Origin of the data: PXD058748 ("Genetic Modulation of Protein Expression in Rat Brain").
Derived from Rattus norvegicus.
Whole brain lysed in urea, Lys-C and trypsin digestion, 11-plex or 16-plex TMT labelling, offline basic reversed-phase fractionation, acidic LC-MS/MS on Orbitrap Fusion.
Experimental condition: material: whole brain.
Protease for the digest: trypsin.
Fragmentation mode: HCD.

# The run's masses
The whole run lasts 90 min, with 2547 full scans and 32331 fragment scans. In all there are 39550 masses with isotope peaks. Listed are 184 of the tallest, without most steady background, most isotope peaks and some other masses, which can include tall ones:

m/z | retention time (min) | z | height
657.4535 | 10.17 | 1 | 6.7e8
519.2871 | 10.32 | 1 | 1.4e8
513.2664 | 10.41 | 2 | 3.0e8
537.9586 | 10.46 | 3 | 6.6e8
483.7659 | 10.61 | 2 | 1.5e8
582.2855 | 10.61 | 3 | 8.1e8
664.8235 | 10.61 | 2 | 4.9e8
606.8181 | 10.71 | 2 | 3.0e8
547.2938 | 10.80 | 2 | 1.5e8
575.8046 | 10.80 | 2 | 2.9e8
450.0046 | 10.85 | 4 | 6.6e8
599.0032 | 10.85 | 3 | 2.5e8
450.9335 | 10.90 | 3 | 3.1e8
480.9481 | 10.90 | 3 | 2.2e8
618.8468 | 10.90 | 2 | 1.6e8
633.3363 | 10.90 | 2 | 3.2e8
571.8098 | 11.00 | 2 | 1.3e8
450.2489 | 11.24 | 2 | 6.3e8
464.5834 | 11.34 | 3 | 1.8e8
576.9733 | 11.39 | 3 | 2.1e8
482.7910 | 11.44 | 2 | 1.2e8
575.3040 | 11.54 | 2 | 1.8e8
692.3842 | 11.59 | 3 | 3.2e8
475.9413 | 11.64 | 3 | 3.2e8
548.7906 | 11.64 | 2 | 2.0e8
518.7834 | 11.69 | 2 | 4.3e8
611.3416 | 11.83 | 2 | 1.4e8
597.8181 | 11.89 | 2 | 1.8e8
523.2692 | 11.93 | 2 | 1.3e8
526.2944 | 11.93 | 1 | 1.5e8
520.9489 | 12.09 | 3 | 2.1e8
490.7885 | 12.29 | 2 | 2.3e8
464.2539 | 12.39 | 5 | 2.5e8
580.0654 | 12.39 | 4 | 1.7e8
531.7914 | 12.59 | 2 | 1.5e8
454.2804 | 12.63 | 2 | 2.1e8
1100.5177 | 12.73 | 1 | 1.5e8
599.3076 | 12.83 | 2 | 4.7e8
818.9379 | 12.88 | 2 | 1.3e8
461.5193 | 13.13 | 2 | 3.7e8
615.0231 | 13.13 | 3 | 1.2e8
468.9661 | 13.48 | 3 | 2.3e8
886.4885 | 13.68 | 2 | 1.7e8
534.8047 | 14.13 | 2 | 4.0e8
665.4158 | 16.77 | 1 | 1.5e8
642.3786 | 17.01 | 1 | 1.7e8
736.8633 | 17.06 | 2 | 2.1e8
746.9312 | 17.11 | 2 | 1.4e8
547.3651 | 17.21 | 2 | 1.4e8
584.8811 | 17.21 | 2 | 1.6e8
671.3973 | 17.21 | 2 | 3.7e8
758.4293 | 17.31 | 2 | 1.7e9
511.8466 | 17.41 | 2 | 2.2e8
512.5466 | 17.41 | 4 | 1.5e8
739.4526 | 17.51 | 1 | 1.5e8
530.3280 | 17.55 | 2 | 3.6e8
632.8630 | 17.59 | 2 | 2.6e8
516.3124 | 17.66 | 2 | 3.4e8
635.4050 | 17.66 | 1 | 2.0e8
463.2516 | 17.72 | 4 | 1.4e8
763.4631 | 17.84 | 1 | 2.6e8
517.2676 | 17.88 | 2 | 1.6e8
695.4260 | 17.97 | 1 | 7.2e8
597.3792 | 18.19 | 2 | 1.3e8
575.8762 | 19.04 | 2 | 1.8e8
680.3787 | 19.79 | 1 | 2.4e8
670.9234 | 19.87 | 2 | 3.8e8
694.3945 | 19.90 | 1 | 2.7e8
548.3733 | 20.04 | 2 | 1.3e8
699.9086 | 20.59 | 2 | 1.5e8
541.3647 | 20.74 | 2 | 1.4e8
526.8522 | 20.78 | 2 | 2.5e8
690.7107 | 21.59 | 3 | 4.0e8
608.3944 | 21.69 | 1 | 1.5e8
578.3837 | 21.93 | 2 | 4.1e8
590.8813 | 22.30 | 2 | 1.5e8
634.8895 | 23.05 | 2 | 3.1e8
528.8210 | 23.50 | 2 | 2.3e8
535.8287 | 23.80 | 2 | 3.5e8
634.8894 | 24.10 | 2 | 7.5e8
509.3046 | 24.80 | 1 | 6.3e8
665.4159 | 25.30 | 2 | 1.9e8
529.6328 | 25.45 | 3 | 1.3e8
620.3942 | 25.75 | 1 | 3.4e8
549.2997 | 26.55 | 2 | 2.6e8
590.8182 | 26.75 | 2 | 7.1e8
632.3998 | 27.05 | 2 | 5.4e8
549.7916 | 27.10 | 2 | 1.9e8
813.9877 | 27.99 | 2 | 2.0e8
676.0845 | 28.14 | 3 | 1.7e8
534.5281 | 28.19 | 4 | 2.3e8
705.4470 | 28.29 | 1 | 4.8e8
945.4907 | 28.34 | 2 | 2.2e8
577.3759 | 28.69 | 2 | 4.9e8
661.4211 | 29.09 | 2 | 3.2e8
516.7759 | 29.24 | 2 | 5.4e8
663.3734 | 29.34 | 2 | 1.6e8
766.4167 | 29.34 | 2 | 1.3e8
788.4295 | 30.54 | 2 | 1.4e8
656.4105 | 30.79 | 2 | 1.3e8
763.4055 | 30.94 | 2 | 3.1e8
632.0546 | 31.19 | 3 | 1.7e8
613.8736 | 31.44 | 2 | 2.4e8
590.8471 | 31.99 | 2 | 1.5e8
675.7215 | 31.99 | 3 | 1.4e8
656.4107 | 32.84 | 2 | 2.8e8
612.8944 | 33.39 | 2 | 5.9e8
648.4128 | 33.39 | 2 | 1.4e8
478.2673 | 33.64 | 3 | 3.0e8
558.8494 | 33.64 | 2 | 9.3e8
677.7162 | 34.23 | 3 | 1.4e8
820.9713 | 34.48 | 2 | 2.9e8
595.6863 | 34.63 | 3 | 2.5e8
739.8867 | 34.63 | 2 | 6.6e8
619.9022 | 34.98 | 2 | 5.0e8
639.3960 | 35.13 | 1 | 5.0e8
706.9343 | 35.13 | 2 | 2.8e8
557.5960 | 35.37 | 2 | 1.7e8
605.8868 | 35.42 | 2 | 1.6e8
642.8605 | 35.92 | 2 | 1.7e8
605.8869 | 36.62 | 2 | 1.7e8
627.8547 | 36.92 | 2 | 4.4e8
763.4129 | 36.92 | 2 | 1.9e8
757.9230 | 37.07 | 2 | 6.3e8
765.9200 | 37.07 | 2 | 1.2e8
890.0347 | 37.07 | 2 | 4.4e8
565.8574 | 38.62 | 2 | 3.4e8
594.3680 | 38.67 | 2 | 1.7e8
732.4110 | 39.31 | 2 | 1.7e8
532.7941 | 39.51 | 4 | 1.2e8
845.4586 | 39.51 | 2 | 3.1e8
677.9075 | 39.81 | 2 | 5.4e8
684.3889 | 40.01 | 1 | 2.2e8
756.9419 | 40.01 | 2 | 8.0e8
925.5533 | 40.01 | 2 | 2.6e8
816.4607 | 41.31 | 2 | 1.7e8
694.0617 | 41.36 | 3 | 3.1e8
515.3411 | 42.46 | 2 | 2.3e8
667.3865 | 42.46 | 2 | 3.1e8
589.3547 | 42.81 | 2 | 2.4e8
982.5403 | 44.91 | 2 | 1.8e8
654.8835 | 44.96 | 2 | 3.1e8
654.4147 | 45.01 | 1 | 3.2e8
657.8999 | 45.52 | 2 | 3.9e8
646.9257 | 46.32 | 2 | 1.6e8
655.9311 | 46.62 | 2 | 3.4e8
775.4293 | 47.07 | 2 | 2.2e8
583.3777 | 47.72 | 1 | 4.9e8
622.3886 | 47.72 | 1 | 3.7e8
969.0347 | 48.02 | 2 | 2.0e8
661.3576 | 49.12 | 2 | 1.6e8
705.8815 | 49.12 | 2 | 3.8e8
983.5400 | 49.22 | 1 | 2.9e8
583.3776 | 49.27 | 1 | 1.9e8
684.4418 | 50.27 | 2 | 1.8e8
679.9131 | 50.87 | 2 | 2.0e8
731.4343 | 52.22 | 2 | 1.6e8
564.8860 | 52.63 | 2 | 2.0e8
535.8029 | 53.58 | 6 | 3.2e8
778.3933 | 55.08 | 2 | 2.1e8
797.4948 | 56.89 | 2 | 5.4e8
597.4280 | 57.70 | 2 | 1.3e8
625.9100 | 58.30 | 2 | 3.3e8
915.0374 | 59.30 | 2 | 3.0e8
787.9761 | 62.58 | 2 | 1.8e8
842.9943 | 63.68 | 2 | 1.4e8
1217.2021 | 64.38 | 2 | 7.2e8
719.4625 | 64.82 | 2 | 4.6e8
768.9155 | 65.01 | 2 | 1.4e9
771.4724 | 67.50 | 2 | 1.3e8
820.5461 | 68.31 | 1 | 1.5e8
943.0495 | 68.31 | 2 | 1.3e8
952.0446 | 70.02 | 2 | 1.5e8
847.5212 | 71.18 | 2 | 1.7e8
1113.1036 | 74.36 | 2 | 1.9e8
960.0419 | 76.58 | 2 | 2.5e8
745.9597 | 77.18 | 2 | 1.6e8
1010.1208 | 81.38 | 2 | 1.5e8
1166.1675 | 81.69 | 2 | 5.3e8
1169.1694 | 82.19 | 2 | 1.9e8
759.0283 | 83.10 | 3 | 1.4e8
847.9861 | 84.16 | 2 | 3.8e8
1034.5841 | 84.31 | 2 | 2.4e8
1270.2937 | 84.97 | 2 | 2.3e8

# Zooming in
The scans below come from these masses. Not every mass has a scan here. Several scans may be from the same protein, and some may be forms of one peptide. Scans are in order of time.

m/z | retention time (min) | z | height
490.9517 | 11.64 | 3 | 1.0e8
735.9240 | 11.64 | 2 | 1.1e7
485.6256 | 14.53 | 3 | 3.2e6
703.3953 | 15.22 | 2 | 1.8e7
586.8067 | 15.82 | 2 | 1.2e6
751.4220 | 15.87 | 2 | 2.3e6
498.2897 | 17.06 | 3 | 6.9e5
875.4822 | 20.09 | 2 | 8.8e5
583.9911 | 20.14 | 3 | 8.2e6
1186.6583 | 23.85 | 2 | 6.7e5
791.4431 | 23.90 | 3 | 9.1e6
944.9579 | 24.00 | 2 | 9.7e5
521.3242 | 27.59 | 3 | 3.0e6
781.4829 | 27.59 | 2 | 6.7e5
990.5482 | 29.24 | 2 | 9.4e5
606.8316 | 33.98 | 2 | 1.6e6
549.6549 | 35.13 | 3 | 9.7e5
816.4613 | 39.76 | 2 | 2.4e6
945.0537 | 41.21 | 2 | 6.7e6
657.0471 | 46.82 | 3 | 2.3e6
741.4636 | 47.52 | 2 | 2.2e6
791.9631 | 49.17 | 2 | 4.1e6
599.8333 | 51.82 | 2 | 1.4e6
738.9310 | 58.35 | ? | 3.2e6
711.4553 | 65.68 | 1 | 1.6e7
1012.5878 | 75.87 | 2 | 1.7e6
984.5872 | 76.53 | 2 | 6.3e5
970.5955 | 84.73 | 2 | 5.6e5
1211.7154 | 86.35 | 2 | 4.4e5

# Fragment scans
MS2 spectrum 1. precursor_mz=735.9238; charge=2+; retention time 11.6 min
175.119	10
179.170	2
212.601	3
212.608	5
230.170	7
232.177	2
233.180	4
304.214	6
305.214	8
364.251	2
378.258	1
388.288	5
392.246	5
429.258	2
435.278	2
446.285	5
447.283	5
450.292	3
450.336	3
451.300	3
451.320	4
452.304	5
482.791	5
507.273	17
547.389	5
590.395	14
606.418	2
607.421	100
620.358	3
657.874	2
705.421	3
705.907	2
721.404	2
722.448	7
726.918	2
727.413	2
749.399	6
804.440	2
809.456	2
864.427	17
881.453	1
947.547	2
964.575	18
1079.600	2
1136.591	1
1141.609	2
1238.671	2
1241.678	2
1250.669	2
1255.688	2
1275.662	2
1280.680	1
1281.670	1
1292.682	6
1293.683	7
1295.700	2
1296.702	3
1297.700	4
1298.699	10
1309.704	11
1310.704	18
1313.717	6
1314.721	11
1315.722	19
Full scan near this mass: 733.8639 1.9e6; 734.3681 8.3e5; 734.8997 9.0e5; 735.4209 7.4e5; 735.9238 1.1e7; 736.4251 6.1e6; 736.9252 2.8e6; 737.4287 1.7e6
Candidate peptides:
1. (tmtpro)-SDLEDK(tmtpro)R (98%)
From: Ras-related protein Ral-A (Rala, P63322)
Ion assignments:
175.119 → y1
305.214 → whole tag
364.251 → a1
392.246 → b1
482.791 → y5++
507.273 → b2
590.395 → y2-NH3
607.421 → y2
620.358 → b3
705.421 → y3-NH3
721.404 → a4
722.448 → y3
726.918 → parent-H2O++
727.413 → parent-NH3++
749.399 → b4
864.427 → b5
947.547 → y5-NH3
964.575 → y5
1079.600 → y6

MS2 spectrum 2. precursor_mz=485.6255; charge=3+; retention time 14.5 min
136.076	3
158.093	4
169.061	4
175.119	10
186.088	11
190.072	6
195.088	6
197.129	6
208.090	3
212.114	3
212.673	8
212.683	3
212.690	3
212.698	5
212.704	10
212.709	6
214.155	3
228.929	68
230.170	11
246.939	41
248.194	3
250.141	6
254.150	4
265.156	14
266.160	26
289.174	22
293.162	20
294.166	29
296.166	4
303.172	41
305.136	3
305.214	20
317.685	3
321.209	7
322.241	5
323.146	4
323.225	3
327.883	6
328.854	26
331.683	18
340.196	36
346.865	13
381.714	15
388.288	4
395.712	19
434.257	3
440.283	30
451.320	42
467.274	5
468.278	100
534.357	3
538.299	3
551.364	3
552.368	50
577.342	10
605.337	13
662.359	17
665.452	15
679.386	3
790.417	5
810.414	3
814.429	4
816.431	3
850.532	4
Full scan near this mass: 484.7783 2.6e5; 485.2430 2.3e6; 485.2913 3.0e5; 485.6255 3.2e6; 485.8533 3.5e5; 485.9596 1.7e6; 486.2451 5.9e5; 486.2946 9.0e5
Candidate peptides:
1. (tmtpro)-YHGQLTK(tmtpro) (99%)
From: Carnitine O-palmitoyltransferase 2, mitochondrial (Cpt2, P18886)
Ion assignments:
136.076 → immonium Y
158.093 → internal-GQ-CO
186.088 → internal-GQ
195.088 → internal-HG
294.166 → b2-H2O++
303.172 → b2++
305.214 → whole tag
323.146 → internal-HGQ
331.683 → b3++
395.712 → b4++
440.283 → a1
451.320 → y1
468.278 → b1
534.357 → y2-H2O
552.368 → y2
577.342 → a2
605.337 → b2
662.359 → b3
665.452 → y3
790.417 → b4
850.532 → y5

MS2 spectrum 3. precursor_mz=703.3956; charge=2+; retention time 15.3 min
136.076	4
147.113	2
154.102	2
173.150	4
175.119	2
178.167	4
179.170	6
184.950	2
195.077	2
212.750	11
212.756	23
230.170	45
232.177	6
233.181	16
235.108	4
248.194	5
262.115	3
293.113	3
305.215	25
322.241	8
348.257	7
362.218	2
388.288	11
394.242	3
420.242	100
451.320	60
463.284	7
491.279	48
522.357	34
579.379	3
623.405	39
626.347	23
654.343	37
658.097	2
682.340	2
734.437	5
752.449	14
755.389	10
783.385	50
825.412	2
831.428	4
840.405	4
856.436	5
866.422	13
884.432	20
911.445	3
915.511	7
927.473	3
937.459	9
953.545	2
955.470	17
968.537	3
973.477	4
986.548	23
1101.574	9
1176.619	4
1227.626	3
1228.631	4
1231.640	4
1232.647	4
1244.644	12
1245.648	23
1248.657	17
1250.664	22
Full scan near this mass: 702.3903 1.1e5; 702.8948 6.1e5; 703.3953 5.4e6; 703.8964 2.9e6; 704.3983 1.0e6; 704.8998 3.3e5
Candidate peptides:
1. (tmtpro)-DAYETAK(tmtpro) (99%)
From: Protein-serine/threonine kinase (Pdk3, A6IPZ9)
Ion assignments:
136.076 → immonium Y
235.108 → internal-AY
293.113 → internal-YE
305.215 → whole tag
420.242 → b1
451.320 → y1
463.284 → a2
491.279 → b2
522.357 → y2
623.405 → y3
626.347 → a3
654.343 → b3
734.437 → y4-H2O
752.449 → y4
755.389 → a4
783.385 → b4
856.436 → a5
866.422 → b5-H2O
884.432 → b5
915.511 → y5
927.473 → a6
937.459 → b6-H2O
955.470 → b6
968.537 → y6-H2O
986.548 → y6

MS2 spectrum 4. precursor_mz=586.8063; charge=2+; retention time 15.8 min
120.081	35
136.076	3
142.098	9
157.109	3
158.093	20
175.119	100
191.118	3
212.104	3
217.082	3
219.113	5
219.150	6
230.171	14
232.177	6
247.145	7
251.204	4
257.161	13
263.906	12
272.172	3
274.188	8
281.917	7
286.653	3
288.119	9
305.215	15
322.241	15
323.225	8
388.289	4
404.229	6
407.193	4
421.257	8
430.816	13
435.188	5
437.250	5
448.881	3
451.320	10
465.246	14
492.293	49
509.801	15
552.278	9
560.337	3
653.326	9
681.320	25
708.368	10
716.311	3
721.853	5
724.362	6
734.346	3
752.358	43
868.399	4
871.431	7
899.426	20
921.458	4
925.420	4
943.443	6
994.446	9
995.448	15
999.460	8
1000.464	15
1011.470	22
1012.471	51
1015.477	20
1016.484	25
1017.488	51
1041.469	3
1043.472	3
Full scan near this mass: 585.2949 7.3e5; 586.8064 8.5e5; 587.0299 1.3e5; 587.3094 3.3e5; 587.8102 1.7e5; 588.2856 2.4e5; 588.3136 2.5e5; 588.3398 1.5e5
Candidate peptides:
1. (tmtpro)-C(cam)SEAFVR (99%)
From: Carnitine O-palmitoyltransferase 2, mitochondrial (Cpt2, P18886)
Ion assignments:
120.081 → immonium F
157.109 → y1-H2O
158.093 → y1-NH3
175.119 → y1
191.118 → internal-AF-CO
217.082 → internal-SE
219.113 → internal-AF
219.150 → internal-FV-CO
247.145 → internal-FV
257.161 → y2-NH3
274.188 → y2
288.119 → internal-SEA
305.215 → whole tag
404.229 → y3-NH3
421.257 → y3
435.188 → internal-SEAF
437.250 → a1
465.246 → b1
492.293 → y4
552.278 → b2
653.326 → a3
681.320 → b3
708.368 → y6
724.362 → a4
734.346 → b4-H2O
752.358 → b4
871.431 → a5
899.426 → b5

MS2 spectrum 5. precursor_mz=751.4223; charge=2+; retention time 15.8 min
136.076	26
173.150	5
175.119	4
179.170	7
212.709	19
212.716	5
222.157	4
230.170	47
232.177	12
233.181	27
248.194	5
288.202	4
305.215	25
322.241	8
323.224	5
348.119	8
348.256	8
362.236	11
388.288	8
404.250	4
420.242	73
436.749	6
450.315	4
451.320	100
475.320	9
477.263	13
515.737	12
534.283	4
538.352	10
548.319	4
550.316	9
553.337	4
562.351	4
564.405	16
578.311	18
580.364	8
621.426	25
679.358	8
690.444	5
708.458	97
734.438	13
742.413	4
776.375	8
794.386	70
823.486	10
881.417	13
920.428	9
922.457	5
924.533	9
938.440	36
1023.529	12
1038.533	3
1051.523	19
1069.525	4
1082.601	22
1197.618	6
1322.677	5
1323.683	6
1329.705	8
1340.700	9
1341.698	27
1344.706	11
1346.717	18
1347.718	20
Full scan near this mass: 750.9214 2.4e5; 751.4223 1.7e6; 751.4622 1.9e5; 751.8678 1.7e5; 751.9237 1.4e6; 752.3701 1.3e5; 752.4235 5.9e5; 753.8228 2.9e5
Candidate peptides:
1. (tmtpro)-DGTTDSGIK(tmtpro) (99%)
From: Pre-mRNA-splicing factor RBM22 (Rbm22, Q4V7D7)
Ion assignments:
305.215 → whole tag
420.242 → b1
451.320 → y1
477.263 → b2
550.316 → a3
564.405 → y2
578.311 → b3
621.426 → y3
679.358 → b4
690.444 → y4-H2O
708.458 → y4
742.413 → parent-H2O++
776.375 → b5-H2O
794.386 → b5
823.486 → y5
881.417 → b6
920.428 → b7-H2O
924.533 → y6
938.440 → b7
1023.529 → a8
1051.523 → b8
1082.601 → y8

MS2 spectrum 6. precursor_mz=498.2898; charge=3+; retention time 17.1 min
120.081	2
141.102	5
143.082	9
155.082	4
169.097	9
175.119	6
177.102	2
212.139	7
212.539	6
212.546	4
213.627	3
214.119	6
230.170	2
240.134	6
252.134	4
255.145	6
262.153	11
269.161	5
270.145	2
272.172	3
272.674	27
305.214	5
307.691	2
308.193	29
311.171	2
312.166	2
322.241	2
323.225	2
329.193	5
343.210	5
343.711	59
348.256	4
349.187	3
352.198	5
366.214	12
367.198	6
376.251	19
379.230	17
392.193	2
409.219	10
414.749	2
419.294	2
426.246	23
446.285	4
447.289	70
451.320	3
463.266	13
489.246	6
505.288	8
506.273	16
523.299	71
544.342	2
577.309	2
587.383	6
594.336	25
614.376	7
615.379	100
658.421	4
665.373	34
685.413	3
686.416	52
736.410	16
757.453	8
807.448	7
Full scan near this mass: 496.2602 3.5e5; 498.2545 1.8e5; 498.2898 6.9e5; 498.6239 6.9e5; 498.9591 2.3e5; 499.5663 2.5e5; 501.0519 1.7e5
Candidate peptides:
1. (tmtpro)-AAPAAAAAAPPGPR (99%)
From: Dihydrolipoyllysine-residue acetyltransferase component of pyruvate dehydrogenase complex, mitochondrial (Dlat, P08461)
Ion assignments:
141.102 → internal-AP-CO
143.082 → internal-AA
155.082 → internal-PG
169.097 → internal-AP
175.119 → y1
213.627 → y4++
214.119 → internal-AAA
240.134 → internal-APA
252.134 → internal-PPG
255.145 → y2-NH3
262.153 → y5++
272.172 → y2
305.214 → whole tag
311.171 → internal-APAA
312.166 → y3-NH3
329.193 → y3
348.256 → a1
349.187 → internal-PPGP
376.251 → b1
409.219 → y4-NH3
419.294 → a2
426.246 → y4
447.289 → b2
506.273 → y5-NH3
523.299 → y5
544.342 → b3
577.309 → y6-NH3
587.383 → a4
594.336 → y6
615.379 → b4
658.421 → a5
665.373 → y7
686.416 → b5
736.410 → y8
757.453 → b6
807.448 → y9

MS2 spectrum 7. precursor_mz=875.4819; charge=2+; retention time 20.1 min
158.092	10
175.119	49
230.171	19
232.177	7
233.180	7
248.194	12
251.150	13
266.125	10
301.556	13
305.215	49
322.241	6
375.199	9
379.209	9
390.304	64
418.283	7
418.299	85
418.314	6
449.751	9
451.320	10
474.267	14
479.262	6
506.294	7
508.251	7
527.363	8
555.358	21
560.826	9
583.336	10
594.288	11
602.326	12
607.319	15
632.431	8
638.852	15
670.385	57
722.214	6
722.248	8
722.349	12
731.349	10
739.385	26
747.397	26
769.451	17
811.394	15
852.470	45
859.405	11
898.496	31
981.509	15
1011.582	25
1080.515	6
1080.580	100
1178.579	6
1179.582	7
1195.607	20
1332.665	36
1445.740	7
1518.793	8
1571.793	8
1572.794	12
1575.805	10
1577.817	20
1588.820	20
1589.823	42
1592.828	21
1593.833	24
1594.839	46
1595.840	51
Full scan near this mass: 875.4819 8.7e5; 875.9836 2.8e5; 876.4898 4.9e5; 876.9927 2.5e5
Candidate peptides:
1. (tmtpro)-LHDVELHQVAER (99%)
From: Guanine nucleotide-binding protein subunit beta-5 (Gnb5, P62882)
Ion assignments:
158.092 → y1-NH3
175.119 → y1
251.150 → internal-LH
266.125 → internal-HQ
305.215 → whole tag
375.199 → y3
379.209 → internal-LHQ
390.304 → a1
418.299 → b1
474.267 → y4
479.262 → internal-VELH
506.294 → b6++
508.251 → internal-ELHQ
527.363 → a2
555.358 → b2
602.326 → y5
638.852 → b8++
670.385 → b3
739.385 → y6
769.451 → b4
852.470 → y7
898.496 → b5
981.509 → y8
1011.582 → b6
1080.580 → y9
1178.579 → y10-NH3
1179.582 → y10-NH3 isotope
1195.607 → y10
1332.665 → y11

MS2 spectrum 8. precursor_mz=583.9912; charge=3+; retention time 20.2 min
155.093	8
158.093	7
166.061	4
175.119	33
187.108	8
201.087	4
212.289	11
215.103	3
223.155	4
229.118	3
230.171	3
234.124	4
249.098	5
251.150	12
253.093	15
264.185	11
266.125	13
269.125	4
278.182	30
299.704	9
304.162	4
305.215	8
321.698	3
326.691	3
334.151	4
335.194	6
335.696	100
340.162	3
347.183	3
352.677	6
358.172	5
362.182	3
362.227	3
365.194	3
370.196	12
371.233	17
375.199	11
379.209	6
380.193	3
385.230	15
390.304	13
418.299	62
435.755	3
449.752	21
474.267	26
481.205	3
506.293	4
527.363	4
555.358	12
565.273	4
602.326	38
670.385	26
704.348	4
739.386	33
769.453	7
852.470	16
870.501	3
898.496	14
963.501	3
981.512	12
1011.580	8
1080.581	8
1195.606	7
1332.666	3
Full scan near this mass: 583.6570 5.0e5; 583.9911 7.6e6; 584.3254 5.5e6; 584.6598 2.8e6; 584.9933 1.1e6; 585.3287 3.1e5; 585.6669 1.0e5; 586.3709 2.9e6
The same neutral mass as scan 7, at another charge and at about the same time. Shared peaks include scan 7's y4, y5, y6, y7, y8, y9, y10 and y11.
Candidate peptides:
1. (tmtpro)-LHDVELHQVAER (99%)
From: Guanine nucleotide-binding protein subunit beta-5 (Gnb5, P62882)
Ion assignments:
158.093 → y1-NH3
175.119 → y1
187.108 → internal-DV-CO
201.087 → internal-AE
215.103 → internal-DV
223.155 → internal-LH-CO
229.118 → internal-VE
251.150 → internal-LH
253.093 → internal-HD
266.125 → internal-HQ
278.182 → b2++
304.162 → y2
305.215 → whole tag
326.691 → b3-H2O++
335.696 → b3++
358.172 → y3-NH3
362.182 → internal-ELH-H2O
365.194 → internal-HQV
370.196 → y6++
375.199 → y3
379.209 → internal-LHQ
380.193 → internal-ELH
385.230 → b4++
390.304 → a1
418.299 → b1
449.752 → b5++
474.267 → y4
481.205 → internal-HDVE
506.293 → b6++
527.363 → a2
555.358 → b2
602.326 → y5
670.385 → b3
739.386 → y6
769.453 → b4
852.470 → y7
870.501 → a5
898.496 → b5
963.501 → y8-H2O
981.512 → y8
1011.580 → b6
1080.581 → y9
1195.606 → y10
1332.666 → y11

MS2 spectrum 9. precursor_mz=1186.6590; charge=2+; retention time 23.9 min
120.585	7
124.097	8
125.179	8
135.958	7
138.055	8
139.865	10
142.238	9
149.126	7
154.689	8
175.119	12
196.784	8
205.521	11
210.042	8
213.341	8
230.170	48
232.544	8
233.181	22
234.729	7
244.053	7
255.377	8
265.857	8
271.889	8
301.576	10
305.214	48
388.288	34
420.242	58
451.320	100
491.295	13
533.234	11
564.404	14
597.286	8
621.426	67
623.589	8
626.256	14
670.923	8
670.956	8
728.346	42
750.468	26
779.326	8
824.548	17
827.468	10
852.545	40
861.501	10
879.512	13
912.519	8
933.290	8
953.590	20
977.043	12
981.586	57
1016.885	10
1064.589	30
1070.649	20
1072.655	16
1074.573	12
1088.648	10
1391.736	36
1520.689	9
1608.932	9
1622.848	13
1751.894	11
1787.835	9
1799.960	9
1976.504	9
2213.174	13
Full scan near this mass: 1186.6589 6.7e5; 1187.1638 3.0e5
Candidate peptides:
1. (tmtpro)-DK(tmtpro)EPTEGQEEGLK(tmtpro) (99%)
From: SWI/SNF related, matrix associated, actin dependent regulator of chromatin, subfamily c, member 2 (Smarcc2, D4A510)
Ion assignments:
305.214 → whole tag
420.242 → b1
451.320 → y1
564.404 → y2
621.426 → y3
750.468 → y4
824.548 → a2
852.545 → b2
861.501 → y5-H2O
879.512 → y5
953.590 → a3
977.043 → y12++
981.586 → b3
1064.589 → y7
1391.736 → y10
1622.848 → b9
1751.894 → b10

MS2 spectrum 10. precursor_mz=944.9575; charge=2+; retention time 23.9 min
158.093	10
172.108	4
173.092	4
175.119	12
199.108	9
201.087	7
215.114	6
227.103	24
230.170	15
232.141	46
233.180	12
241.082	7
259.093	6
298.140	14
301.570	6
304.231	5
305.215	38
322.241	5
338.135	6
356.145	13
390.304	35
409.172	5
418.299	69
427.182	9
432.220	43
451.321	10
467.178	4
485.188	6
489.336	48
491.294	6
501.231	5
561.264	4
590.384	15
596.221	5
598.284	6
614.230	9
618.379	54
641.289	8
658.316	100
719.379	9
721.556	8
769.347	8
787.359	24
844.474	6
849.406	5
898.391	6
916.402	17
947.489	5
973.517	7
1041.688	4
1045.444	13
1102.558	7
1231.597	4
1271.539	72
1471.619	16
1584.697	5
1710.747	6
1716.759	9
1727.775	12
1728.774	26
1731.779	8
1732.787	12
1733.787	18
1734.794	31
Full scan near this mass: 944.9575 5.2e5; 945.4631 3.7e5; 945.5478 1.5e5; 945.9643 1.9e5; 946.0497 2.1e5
Candidate peptides:
1. (tmtpro)-LAEPEEEEPEAEGR (99%)
From: Matrix remodeling associated 7 (Mxra7, A0ABK0M2I8)
Ion assignments:
158.093 → y1-NH3
173.092 → internal-AE-CO
175.119 → y1
199.108 → internal-EP-CO
201.087 → internal-AE
215.114 → y2-NH3
227.103 → internal-EP
232.141 → y2
241.082 → internal-EE-H2O
259.093 → internal-EE
298.140 → internal-AEP
305.215 → whole tag
338.135 → internal-EPE-H2O
356.145 → internal-EPE
390.304 → a1
418.299 → b1
427.182 → internal-AEPE
432.220 → y4
485.188 → internal-EPEE
489.336 → b2
561.264 → y5
590.384 → a3
614.230 → internal-PEEEE
618.379 → b3
641.289 → y6-NH3
658.316 → y6
769.347 → y7-H2O
787.359 → y7
844.474 → b5
898.391 → y8-H2O
916.402 → y8
973.517 → b6
1045.444 → y9
1102.558 → b7
1231.597 → b8
1271.539 → y11
1471.619 → y13

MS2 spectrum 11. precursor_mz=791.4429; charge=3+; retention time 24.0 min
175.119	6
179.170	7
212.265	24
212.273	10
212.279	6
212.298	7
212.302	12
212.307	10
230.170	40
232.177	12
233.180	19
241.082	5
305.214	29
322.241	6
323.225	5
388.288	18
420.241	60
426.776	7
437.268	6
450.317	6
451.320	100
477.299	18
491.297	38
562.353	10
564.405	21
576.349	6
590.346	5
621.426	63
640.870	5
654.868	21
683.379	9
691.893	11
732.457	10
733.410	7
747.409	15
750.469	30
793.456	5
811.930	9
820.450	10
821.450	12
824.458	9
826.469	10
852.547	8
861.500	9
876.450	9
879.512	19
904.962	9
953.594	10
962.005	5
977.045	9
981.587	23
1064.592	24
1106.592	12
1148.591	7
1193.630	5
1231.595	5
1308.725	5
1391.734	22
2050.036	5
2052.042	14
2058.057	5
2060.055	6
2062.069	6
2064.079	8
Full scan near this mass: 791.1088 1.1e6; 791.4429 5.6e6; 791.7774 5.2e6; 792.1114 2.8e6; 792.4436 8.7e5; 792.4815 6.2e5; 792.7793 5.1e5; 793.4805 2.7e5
Same neutral mass as scan 9, at another charge and at about the same time. The peaks in common include scan 9's y1, y2, y3, y4, y5, y7, y10 and y12++.
Candidate peptides:
1. (tmtpro)-DK(tmtpro)EPTEGQEEGLK(tmtpro) (99%)
From: SWI/SNF related, matrix associated, actin dependent regulator of chromatin, subfamily c, member 2 (Smarcc2, D4A510)
Ion assignments:
305.214 → whole tag
420.241 → b1
426.776 → b2++
451.320 → y1
491.297 → b3++
562.353 → internal-K(tmtpro)E
564.405 → y2
590.346 → b5++
621.426 → y3
654.868 → b6++
683.379 → b7++
732.457 → y4-H2O
747.409 → b8++
750.469 → y4
811.930 → b9++
852.547 → b2
861.500 → y5-H2O
876.450 → b10++
879.512 → y5
904.962 → b11++
953.594 → a3
977.045 → y12++
981.587 → b3
1064.592 → y7
1193.630 → y8
1308.725 → b6
1391.734 → y10

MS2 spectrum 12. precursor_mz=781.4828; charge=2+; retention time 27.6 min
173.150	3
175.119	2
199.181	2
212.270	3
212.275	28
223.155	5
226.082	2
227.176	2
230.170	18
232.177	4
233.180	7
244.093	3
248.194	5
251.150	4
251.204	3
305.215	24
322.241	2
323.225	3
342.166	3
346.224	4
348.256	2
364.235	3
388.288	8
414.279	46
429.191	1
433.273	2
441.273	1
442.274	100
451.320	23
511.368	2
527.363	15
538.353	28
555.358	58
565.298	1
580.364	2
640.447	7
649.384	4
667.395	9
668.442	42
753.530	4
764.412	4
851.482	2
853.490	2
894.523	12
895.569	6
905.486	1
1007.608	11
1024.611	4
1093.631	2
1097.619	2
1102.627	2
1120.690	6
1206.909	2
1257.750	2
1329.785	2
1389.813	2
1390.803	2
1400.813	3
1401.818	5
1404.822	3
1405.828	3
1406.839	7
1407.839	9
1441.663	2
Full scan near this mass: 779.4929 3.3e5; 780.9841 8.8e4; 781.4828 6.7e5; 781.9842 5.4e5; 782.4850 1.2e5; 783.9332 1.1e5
Candidate peptides:
1. (tmtpro)-HILINESK(tmtpro) (98%)
From: Trafficking protein particle complex subunit 8 (Trappc8, F1M9W9)
Ion assignments:
199.181 → internal-IL-CO
226.082 → internal-NE-H2O
227.176 → internal-IL
244.093 → internal-NE
305.215 → whole tag
414.279 → a1
442.274 → b1
451.320 → y1
527.363 → a2
538.353 → y2
555.358 → b2
640.447 → a3
649.384 → y3-H2O
667.395 → y3
668.442 → b3
764.412 → y4-NH3
894.523 → y5
895.569 → b5
1007.608 → y6
1024.611 → b6
1093.631 → b7-H2O
1120.690 → y7

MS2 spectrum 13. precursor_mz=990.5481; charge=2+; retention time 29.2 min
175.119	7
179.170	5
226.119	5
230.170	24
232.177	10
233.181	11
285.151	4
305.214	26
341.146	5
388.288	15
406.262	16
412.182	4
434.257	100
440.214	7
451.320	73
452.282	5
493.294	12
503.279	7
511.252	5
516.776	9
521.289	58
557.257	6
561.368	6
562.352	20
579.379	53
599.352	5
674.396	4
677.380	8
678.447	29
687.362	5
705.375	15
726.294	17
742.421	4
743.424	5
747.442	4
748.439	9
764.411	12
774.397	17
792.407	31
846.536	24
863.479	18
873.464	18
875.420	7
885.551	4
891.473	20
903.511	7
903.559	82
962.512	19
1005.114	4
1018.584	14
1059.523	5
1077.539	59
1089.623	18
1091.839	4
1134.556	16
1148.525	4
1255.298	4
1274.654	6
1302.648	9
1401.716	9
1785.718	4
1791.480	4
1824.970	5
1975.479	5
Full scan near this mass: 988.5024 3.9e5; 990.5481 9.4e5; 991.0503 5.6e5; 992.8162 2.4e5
Candidate peptides:
1. (tmtpro)-ESPSSVADGPAVQK(tmtpro) (99%)
From: Bridge-like lipid transfer protein family member 1 (Bltp1, F1LVK0)
Ion assignments:
226.119 → internal-GPA
305.214 → whole tag
341.146 → internal-ADGP
406.262 → a1
434.257 → b1
451.320 → y1
493.294 → a2
503.279 → b2-H2O
521.289 → b2
557.257 → internal-PSSVAD
561.368 → y2-H2O
562.352 → y2-NH3
579.379 → y2
677.380 → a4
678.447 → y3
687.362 → b4-H2O
705.375 → b4
764.411 → a5
774.397 → b5-H2O
792.407 → b5
846.536 → y5
863.479 → a6
873.464 → b6-H2O
891.473 → b6
903.559 → y6
962.512 → b7
1018.584 → y7
1059.523 → b8-H2O
1077.539 → b8
1089.623 → y8
1134.556 → b9
1274.654 → a11
1302.648 → b11
1401.716 → b12

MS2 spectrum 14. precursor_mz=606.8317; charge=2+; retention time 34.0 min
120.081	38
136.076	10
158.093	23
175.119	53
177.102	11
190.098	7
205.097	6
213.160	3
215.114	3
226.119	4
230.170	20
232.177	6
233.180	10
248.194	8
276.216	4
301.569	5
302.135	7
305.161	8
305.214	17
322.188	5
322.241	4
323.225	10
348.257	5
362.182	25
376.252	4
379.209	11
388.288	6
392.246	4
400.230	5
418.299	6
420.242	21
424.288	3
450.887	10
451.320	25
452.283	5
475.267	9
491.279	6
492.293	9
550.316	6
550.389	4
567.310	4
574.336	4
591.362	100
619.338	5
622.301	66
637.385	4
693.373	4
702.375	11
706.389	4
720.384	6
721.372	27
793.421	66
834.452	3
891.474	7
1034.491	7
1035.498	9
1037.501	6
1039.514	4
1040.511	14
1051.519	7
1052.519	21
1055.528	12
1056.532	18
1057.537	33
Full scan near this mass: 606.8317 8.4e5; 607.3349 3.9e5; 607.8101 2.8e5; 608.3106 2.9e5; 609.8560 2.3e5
Candidate peptides:
1. (tmtpro)-DSDVIGFR (99%)
From: Vacuolar protein sorting 13 homolog C (Vps13c, A0A8I5ZMR7)
Ion assignments:
120.081 → immonium F
158.093 → y1-NH3
175.119 → y1
177.102 → internal-GF-CO
205.097 → internal-GF
213.160 → internal-VI
302.135 → internal-SDV
305.161 → y2-NH3
305.214 → whole tag
322.188 → y2
362.182 → y3-NH3
379.209 → y3
392.246 → a1
420.242 → b1
475.267 → y4-NH3
492.293 → y4
574.336 → y5-NH3
591.362 → y5
622.301 → b3
693.373 → a4
706.389 → y6
721.372 → b4
793.421 → y7
834.452 → b5
891.474 → b6

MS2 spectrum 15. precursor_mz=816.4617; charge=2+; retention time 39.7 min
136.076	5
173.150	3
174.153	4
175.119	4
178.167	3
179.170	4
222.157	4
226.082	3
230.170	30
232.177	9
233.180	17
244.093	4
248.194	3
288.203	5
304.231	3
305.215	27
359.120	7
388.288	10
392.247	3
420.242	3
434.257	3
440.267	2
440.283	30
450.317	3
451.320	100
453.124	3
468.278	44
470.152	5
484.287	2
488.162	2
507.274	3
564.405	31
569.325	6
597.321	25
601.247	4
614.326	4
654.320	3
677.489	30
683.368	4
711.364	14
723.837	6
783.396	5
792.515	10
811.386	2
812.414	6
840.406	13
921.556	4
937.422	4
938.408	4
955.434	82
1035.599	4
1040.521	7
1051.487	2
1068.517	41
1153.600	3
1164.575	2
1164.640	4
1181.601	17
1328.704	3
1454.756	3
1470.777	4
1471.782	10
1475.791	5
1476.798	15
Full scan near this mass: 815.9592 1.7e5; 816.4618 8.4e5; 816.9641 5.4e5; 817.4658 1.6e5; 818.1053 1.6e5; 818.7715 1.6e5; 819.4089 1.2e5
Candidate peptides:
1. (tmtpro)-YENEDLIK(tmtpro) (99%)
From: Coiled-coil domain-containing protein 25 (Ccdc25, D4AAU6)
Ion assignments:
136.076 → immonium Y
226.082 → internal-EN-H2O
244.093 → internal-EN
305.215 → whole tag
359.120 → internal-NED
440.283 → a1
451.320 → y1
468.278 → b1
488.162 → internal-ENED
564.405 → y2
569.325 → a2
597.321 → b2
677.489 → y3
683.368 → a3
711.364 → b3
792.515 → y4
812.414 → a4
840.406 → b4
921.556 → y5
937.422 → b5-H2O
938.408 → b5-NH3
955.434 → b5
1035.599 → y6
1040.521 → a6
1051.487 → b6-NH3
1068.517 → b6
1153.600 → a7
1164.575 → b7-NH3
1164.640 → y7
1181.601 → b7

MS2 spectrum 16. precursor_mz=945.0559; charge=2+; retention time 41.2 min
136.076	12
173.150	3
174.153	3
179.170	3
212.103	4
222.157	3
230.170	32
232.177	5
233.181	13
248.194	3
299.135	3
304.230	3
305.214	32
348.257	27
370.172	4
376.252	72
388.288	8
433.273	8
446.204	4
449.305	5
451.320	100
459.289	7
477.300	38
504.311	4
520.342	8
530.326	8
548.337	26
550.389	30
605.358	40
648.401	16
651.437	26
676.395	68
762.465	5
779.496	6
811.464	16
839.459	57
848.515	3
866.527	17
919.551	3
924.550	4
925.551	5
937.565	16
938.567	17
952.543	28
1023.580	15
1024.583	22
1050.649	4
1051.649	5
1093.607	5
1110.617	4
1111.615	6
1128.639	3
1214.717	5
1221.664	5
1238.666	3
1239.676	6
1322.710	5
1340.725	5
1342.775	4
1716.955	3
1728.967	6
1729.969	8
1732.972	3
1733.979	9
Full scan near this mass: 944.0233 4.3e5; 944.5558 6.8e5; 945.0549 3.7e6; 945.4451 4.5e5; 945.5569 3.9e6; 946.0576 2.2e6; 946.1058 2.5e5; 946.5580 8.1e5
Candidate peptides:
1. (tmtpro)-ATAGAYIASQTVK(tmtpro) (99%)
From: Proteasome subunit beta (Psmb5, G3V7Q6)
Ion assignments:
136.076 → immonium Y
305.214 → whole tag
348.257 → a1
376.252 → b1
449.305 → a2
451.320 → y1
459.289 → b2-H2O
477.300 → b2
520.342 → a3
530.326 → b3-H2O
548.337 → b3
550.389 → y2
605.358 → b4
648.401 → a5
651.437 → y3
676.395 → b5
762.465 → y4-NH3
779.496 → y4
811.464 → a6
839.459 → b6
848.515 → y5-H2O
866.527 → y5
919.551 → y6-H2O
924.550 → a7
937.565 → y6
938.567 → y6 isotope
952.543 → b7
1023.580 → b8
1050.649 → y7
1051.649 → y7 isotope
1110.617 → b9
1238.666 → b10

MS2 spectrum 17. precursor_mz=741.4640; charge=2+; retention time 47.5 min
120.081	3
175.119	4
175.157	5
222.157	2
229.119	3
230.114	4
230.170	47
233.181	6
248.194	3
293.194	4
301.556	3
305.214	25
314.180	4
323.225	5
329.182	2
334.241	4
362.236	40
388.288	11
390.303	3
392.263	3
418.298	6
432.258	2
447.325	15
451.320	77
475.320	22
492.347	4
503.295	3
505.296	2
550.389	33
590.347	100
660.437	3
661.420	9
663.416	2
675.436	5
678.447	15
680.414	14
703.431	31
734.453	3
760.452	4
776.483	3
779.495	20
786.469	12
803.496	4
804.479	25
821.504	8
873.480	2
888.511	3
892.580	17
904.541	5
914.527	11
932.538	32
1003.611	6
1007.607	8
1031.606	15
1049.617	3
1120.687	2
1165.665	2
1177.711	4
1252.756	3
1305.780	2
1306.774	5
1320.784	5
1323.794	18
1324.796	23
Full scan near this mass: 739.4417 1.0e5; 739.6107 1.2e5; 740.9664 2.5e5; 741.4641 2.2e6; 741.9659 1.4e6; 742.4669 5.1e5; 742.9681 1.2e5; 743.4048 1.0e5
Candidate peptides:
1. (tmtpro)-GIDLTQVK(tmtpro) (99%)
From: Dihydrolipoyllysine-residue acetyltransferase component of pyruvate dehydrogenase complex, mitochondrial (Dlat, P08461)
Ion assignments:
229.119 → internal-ID
230.114 → internal-TQ
305.214 → whole tag
329.182 → internal-TQV
334.241 → a1
362.236 → b1
447.325 → a2
451.320 → y1
475.320 → b2
550.389 → y2
590.347 → b3
660.437 → y3-H2O
661.420 → y3-NH3
675.436 → a4
678.447 → y3
703.431 → b4
776.483 → a5
779.495 → y4
786.469 → b5-H2O
804.479 → b5
892.580 → y5
904.541 → a6
914.527 → b6-H2O
932.538 → b6
1003.611 → a7
1007.607 → y6
1031.606 → b7
1120.687 → y7

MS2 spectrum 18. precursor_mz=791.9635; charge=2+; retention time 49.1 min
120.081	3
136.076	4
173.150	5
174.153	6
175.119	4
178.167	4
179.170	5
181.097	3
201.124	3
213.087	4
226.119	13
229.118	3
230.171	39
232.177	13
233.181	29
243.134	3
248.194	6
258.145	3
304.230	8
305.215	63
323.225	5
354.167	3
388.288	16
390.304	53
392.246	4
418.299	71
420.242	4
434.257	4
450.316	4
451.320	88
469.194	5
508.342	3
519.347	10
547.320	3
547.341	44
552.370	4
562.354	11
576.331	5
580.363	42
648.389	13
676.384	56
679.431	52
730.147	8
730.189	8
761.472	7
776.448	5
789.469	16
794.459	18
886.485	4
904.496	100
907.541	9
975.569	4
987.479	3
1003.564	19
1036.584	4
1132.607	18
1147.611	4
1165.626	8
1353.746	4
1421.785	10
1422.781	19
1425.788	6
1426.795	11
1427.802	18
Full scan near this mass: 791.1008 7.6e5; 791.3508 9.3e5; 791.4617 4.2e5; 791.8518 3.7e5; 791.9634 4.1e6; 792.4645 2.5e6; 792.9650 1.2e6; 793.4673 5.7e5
Candidate peptides:
1. (tmtpro)-IEELDVEK(tmtpro) (99%)
From: Type II inositol 1,4,5-trisphosphate 5-phosphatase (Inpp5b, D4A2N2)
Ion assignments:
201.124 → internal-LD-CO
229.118 → internal-LD
243.134 → internal-EL
305.215 → whole tag
390.304 → a1
418.299 → b1
451.320 → y1
519.347 → a2
547.341 → b2
562.354 → y2-H2O
580.363 → y2
648.389 → a3
676.384 → b3
679.431 → y3
761.472 → a4
776.448 → y4-H2O
789.469 → b4
794.459 → y4
886.485 → b5-H2O
904.496 → b5
907.541 → y5
975.569 → a6
1003.564 → b6
1036.584 → y6
1132.607 → b7
1147.611 → y7-H2O
1165.626 → y7

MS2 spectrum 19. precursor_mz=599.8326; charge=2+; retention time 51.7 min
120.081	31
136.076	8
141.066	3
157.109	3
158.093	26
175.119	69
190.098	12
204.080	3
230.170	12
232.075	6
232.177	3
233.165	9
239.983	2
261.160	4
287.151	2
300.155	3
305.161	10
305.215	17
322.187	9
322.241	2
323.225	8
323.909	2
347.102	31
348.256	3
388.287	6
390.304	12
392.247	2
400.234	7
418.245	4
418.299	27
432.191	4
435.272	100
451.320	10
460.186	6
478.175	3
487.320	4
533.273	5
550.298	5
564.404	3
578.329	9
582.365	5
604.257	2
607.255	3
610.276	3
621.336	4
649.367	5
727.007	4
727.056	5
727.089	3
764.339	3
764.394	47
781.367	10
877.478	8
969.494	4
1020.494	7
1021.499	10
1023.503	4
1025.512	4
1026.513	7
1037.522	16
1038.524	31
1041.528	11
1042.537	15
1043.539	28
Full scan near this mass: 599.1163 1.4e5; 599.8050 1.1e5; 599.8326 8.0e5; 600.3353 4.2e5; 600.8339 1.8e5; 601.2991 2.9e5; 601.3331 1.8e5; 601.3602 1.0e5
Candidate peptides:
1. (tmtpro)-IC(cam)ADLFR (50%)
2. (tmtpro)-LC(cam)ADLFR (50%)
From: Heat shock 70 kDa protein 1-like (Hspa1l, P55063) (or a close relative)
Ion assignments (top candidate):
120.081 → immonium F
157.109 → y1-H2O
158.093 → y1-NH3
175.119 → y1
204.080 → internal-C(cam)A-CO
232.075 → internal-C(cam)A
233.165 → internal-LF-CO
261.160 → internal-LF
300.155 → internal-ADL
305.161 → y2-NH3
305.215 → whole tag
322.187 → y2
347.102 → internal-C(cam)AD
390.304 → a1
418.245 → y3-NH3
418.299 → b1
435.272 → y3
460.186 → internal-C(cam)ADL
533.273 → y4-NH3
550.298 → y4
578.329 → b2
621.336 → y5
649.367 → b3
764.339 → y6-NH3
764.394 → b4
781.367 → y6
877.478 → b5

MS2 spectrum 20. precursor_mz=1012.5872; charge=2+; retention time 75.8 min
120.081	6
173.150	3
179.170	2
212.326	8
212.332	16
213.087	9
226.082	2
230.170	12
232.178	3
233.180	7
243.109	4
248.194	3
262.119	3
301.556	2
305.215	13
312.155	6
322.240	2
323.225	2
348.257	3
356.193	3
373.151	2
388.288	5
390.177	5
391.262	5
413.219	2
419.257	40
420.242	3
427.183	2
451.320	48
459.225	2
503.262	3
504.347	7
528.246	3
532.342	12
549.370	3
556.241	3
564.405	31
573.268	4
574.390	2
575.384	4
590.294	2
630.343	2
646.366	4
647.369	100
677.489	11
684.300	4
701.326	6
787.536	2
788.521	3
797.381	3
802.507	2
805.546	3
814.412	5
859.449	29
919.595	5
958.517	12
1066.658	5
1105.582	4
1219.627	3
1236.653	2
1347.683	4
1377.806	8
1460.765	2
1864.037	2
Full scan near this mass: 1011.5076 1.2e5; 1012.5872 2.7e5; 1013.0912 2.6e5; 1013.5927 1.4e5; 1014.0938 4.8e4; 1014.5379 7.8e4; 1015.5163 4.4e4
Candidate peptides:
1. (tmtpro)-NLDPDVFNQIIK(tmtpro) (99%)
From: RNA polymerase II-associated protein 3 (Rpap3, Q68FQ7)
Ion assignments:
120.081 → immonium F
213.087 → internal-DP
243.109 → internal-NQ
262.119 → internal-FN
305.215 → whole tag
312.155 → internal-PDV
356.193 → internal-NQI
390.177 → internal-FNQ
391.262 → a1
419.257 → b1
427.183 → internal-DPDV
451.320 → y1
459.225 → internal-PDVF
503.262 → internal-FNQI
504.347 → a2
532.342 → b2
564.405 → y2
573.268 → internal-PDVFN
630.343 → b3-NH3
647.369 → b3
677.489 → y3
701.326 → internal-PDVFNQ
787.536 → y4-H2O
788.521 → y4-NH3
805.546 → y4
859.449 → b5
919.595 → y5
958.517 → b6
1066.658 → y6
1105.582 → b7
1219.627 → b8
1347.683 → b9
1377.806 → y9
1460.765 → b10

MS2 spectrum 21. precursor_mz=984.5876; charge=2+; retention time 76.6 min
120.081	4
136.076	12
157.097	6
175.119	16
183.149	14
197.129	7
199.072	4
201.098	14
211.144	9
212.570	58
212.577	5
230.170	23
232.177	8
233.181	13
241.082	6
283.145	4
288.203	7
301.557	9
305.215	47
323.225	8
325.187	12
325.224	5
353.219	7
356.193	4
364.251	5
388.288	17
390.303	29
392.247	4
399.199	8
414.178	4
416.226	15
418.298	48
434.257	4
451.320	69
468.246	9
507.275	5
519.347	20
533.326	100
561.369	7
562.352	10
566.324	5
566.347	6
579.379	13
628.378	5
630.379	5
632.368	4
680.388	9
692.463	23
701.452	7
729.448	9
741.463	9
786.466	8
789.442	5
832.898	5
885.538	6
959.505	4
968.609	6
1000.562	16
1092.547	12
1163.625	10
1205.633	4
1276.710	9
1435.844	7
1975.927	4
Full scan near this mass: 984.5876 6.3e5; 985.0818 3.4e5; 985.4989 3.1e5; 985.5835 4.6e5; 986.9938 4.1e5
Candidate peptides:
1. (tmtpro)-IDPVGVDYILQK(tmtpro) (99%)
From: Bridge-like lipid transfer protein family member 1 (Bltp1, F1LVK0)
Ion assignments:
136.076 → immonium Y
157.097 → internal-VG
197.129 → internal-PV
305.215 → whole tag
353.219 → internal-PVGV
390.303 → a1
418.298 → b1
451.320 → y1
468.246 → internal-PVGVD
533.326 → b2
561.369 → y2-H2O
562.352 → y2-NH3
579.379 → y2
630.379 → b3
692.463 → y3
701.452 → a4
729.448 → b4
786.466 → b5
885.538 → b6
968.609 → y5
1000.562 → b7
1163.625 → b8
1276.710 → b9
1435.844 → y10

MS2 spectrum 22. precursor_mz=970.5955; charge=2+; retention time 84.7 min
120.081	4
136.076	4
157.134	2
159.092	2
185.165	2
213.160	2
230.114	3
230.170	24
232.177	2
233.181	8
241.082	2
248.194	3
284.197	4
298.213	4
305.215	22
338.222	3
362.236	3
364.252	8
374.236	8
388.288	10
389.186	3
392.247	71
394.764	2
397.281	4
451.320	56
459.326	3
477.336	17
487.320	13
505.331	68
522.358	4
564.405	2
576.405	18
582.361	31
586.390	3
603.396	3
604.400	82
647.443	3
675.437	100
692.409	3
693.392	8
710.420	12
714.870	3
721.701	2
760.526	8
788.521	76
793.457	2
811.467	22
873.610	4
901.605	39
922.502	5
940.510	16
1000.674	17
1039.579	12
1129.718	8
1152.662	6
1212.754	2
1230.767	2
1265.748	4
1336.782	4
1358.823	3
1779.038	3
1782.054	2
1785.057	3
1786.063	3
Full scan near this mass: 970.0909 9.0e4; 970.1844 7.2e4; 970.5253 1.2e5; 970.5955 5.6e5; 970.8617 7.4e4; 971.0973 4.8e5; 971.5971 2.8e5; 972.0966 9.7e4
Candidate peptides:
1. (tmtpro)-SLVALLVETQMK(tmtpro) (99%)
From: SWI/SNF related, matrix associated, actin dependent regulator of chromatin, subfamily c, member 2 (Smarcc2, D4A510)
Ion assignments:
185.165 → internal-LV-CO
213.160 → internal-LV
230.114 → internal-TQ
284.197 → internal-LVA
298.213 → internal-ALL
305.215 → whole tag
364.252 → a1
392.247 → b1
397.281 → internal-LVAL
451.320 → y1
477.336 → a2
487.320 → b2-H2O
505.331 → b2
576.405 → a3
582.361 → y2
586.390 → b3-H2O
604.400 → b3
647.443 → a4
675.437 → b4
692.409 → y3-H2O
693.392 → y3-NH3
710.420 → y3
760.526 → a5
788.521 → b5
793.457 → y4-H2O
811.467 → y4
873.610 → a6
901.605 → b6
922.502 → y5-H2O
940.510 → y5
1000.674 → b7
1039.579 → y6
1129.718 → b8
1152.662 → y7
1212.754 → b9-H2O
1230.767 → b9
1265.748 → y8
1336.782 → y9
1358.823 → b10

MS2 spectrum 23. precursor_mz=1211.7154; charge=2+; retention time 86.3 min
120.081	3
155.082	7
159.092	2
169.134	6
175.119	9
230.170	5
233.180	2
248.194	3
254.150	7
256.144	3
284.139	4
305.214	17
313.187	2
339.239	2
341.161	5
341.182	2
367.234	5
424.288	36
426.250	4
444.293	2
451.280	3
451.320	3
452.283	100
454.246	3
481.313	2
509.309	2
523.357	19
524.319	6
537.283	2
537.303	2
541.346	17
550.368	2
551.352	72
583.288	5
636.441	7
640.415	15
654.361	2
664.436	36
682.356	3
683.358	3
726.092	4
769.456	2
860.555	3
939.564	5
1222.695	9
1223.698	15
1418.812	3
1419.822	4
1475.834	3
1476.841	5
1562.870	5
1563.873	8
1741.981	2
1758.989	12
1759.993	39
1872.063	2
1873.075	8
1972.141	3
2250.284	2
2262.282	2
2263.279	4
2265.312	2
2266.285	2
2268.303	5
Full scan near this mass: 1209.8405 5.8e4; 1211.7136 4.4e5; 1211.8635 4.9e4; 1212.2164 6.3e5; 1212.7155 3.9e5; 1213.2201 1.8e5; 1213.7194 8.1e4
Candidate peptides:
1. (tmtpro)-FVLPVSGPVPWGIEVPGVIR (99%)
From: Protein OSCP1 (Oscp1, Q4QQS3)
Ion assignments:
120.081 → immonium F
155.082 → internal-GP
159.092 → immonium W
175.119 → y1
254.150 → internal-GPV
256.144 → internal-PW-CO
284.139 → internal-PW
305.214 → whole tag
341.161 → internal-PWG
341.182 → internal-PVSG
367.234 → internal-PGVI
424.288 → a1
444.293 → y4
452.283 → b1
454.246 → internal-PWGI
523.357 → a2
524.319 → y5-NH3
537.283 → internal-PVPWG
537.303 → internal-PVSGPV
541.346 → y5
551.352 → b2
583.288 → internal-PWGIE
636.441 → a3
640.415 → y6
664.436 → b3
682.356 → internal-PWGIEV
769.456 → y7
860.555 → b5
939.564 → y9
1222.695 → y11
1418.812 → y13
1419.822 → y13 isotope
1475.834 → y14
1476.841 → y14 isotope
1562.870 → y15
1563.873 → y15 isotope
1758.989 → y17
1872.063 → y18

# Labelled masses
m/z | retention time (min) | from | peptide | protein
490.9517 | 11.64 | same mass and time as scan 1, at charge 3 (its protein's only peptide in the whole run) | (tmtpro)-SDLEDK(tmtpro)R | Rala (rests on one peptide)
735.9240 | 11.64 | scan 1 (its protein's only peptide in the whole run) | (tmtpro)-SDLEDK(tmtpro)R | Rala (rests on one peptide)
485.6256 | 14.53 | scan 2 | (tmtpro)-YHGQLTK(tmtpro) | Cpt2
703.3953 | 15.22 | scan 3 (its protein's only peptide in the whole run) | (tmtpro)-DAYETAK(tmtpro) | Pdk3 (rests on one peptide)
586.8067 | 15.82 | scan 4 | (tmtpro)-C(cam)SEAFVR | Cpt2
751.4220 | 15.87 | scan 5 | (tmtpro)-DGTTDSGIK(tmtpro) | Rbm22
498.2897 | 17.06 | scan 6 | (tmtpro)-AAPAAAAAAPPGPR | Dlat
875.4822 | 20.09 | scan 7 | (tmtpro)-LHDVELHQVAER | Gnb5
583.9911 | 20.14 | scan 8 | (tmtpro)-LHDVELHQVAER | Gnb5
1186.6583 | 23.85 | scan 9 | (tmtpro)-DK(tmtpro)EPTEGQEEGLK(tmtpro) | Smarcc2
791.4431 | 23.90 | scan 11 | (tmtpro)-DK(tmtpro)EPTEGQEEGLK(tmtpro) | Smarcc2
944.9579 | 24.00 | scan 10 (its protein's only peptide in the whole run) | (tmtpro)-LAEPEEEEPEAEGR | Mxra7 (rests on one peptide)
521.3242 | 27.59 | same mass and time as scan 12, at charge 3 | (tmtpro)-HILINESK(tmtpro) | Trappc8
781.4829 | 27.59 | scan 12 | (tmtpro)-HILINESK(tmtpro) | Trappc8
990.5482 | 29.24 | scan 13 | (tmtpro)-ESPSSVADGPAVQK(tmtpro) | Bltp1
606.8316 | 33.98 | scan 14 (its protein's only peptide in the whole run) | (tmtpro)-DSDVIGFR | Vps13c (rests on one peptide)
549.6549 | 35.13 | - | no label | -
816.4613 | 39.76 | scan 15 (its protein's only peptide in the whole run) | (tmtpro)-YENEDLIK(tmtpro) | Ccdc25 (rests on one peptide)
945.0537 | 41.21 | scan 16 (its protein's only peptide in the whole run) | (tmtpro)-ATAGAYIASQTVK(tmtpro) | Psmb5 (rests on one peptide)
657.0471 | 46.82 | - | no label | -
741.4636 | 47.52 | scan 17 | (tmtpro)-GIDLTQVK(tmtpro) | Dlat
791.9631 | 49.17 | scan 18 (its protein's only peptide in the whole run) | (tmtpro)-IEELDVEK(tmtpro) | Inpp5b (rests on one peptide)
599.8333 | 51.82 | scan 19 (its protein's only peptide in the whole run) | (tmtpro)-IC(cam)ADLFR (I or L uncertain) | Hspa1l (or a close relative) (rests on one peptide)
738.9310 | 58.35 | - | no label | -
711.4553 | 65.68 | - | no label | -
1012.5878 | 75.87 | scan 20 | (tmtpro)-NLDPDVFNQIIK(tmtpro) | Rpap3
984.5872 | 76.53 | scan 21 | (tmtpro)-IDPVGVDYILQK(tmtpro) | Bltp1
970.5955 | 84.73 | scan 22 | (tmtpro)-SLVALLVETQMK(tmtpro) | Smarcc2
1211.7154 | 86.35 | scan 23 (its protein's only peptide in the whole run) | (tmtpro)-FVLPVSGPVPWGIEVPGVIR | Oscp1 (rests on one peptide)

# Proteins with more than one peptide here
- Scans 2 and 4: 2 peptides of Carnitine O-palmitoyltransferase 2, mitochondrial (Cpt2, P18886). These scans cover residues 512-518 and 538-544 of its 658 residues.
- Scans 6 and 17: 2 peptides of Dihydrolipoyllysine-residue acetyltransferase component of pyruvate dehydrogenase complex, mitochondrial (Dlat, P08461). These scans cover residues 355-362 and 383-396 of its 632 residues.
- Scans 9, 11 and 22: 2 peptides of SWI/SNF related, matrix associated, actin dependent regulator of chromatin, subfamily c, member 2 (Smarcc2, D4A510). These scans cover residues 855-867 and 917-928 of its 1247 residues.
- Scans 13 and 21: 2 peptides of Bridge-like lipid transfer protein family member 1 (Bltp1, F1LVK0). These scans cover residues 1251-1264 and 4980-4991 of its 5042 residues.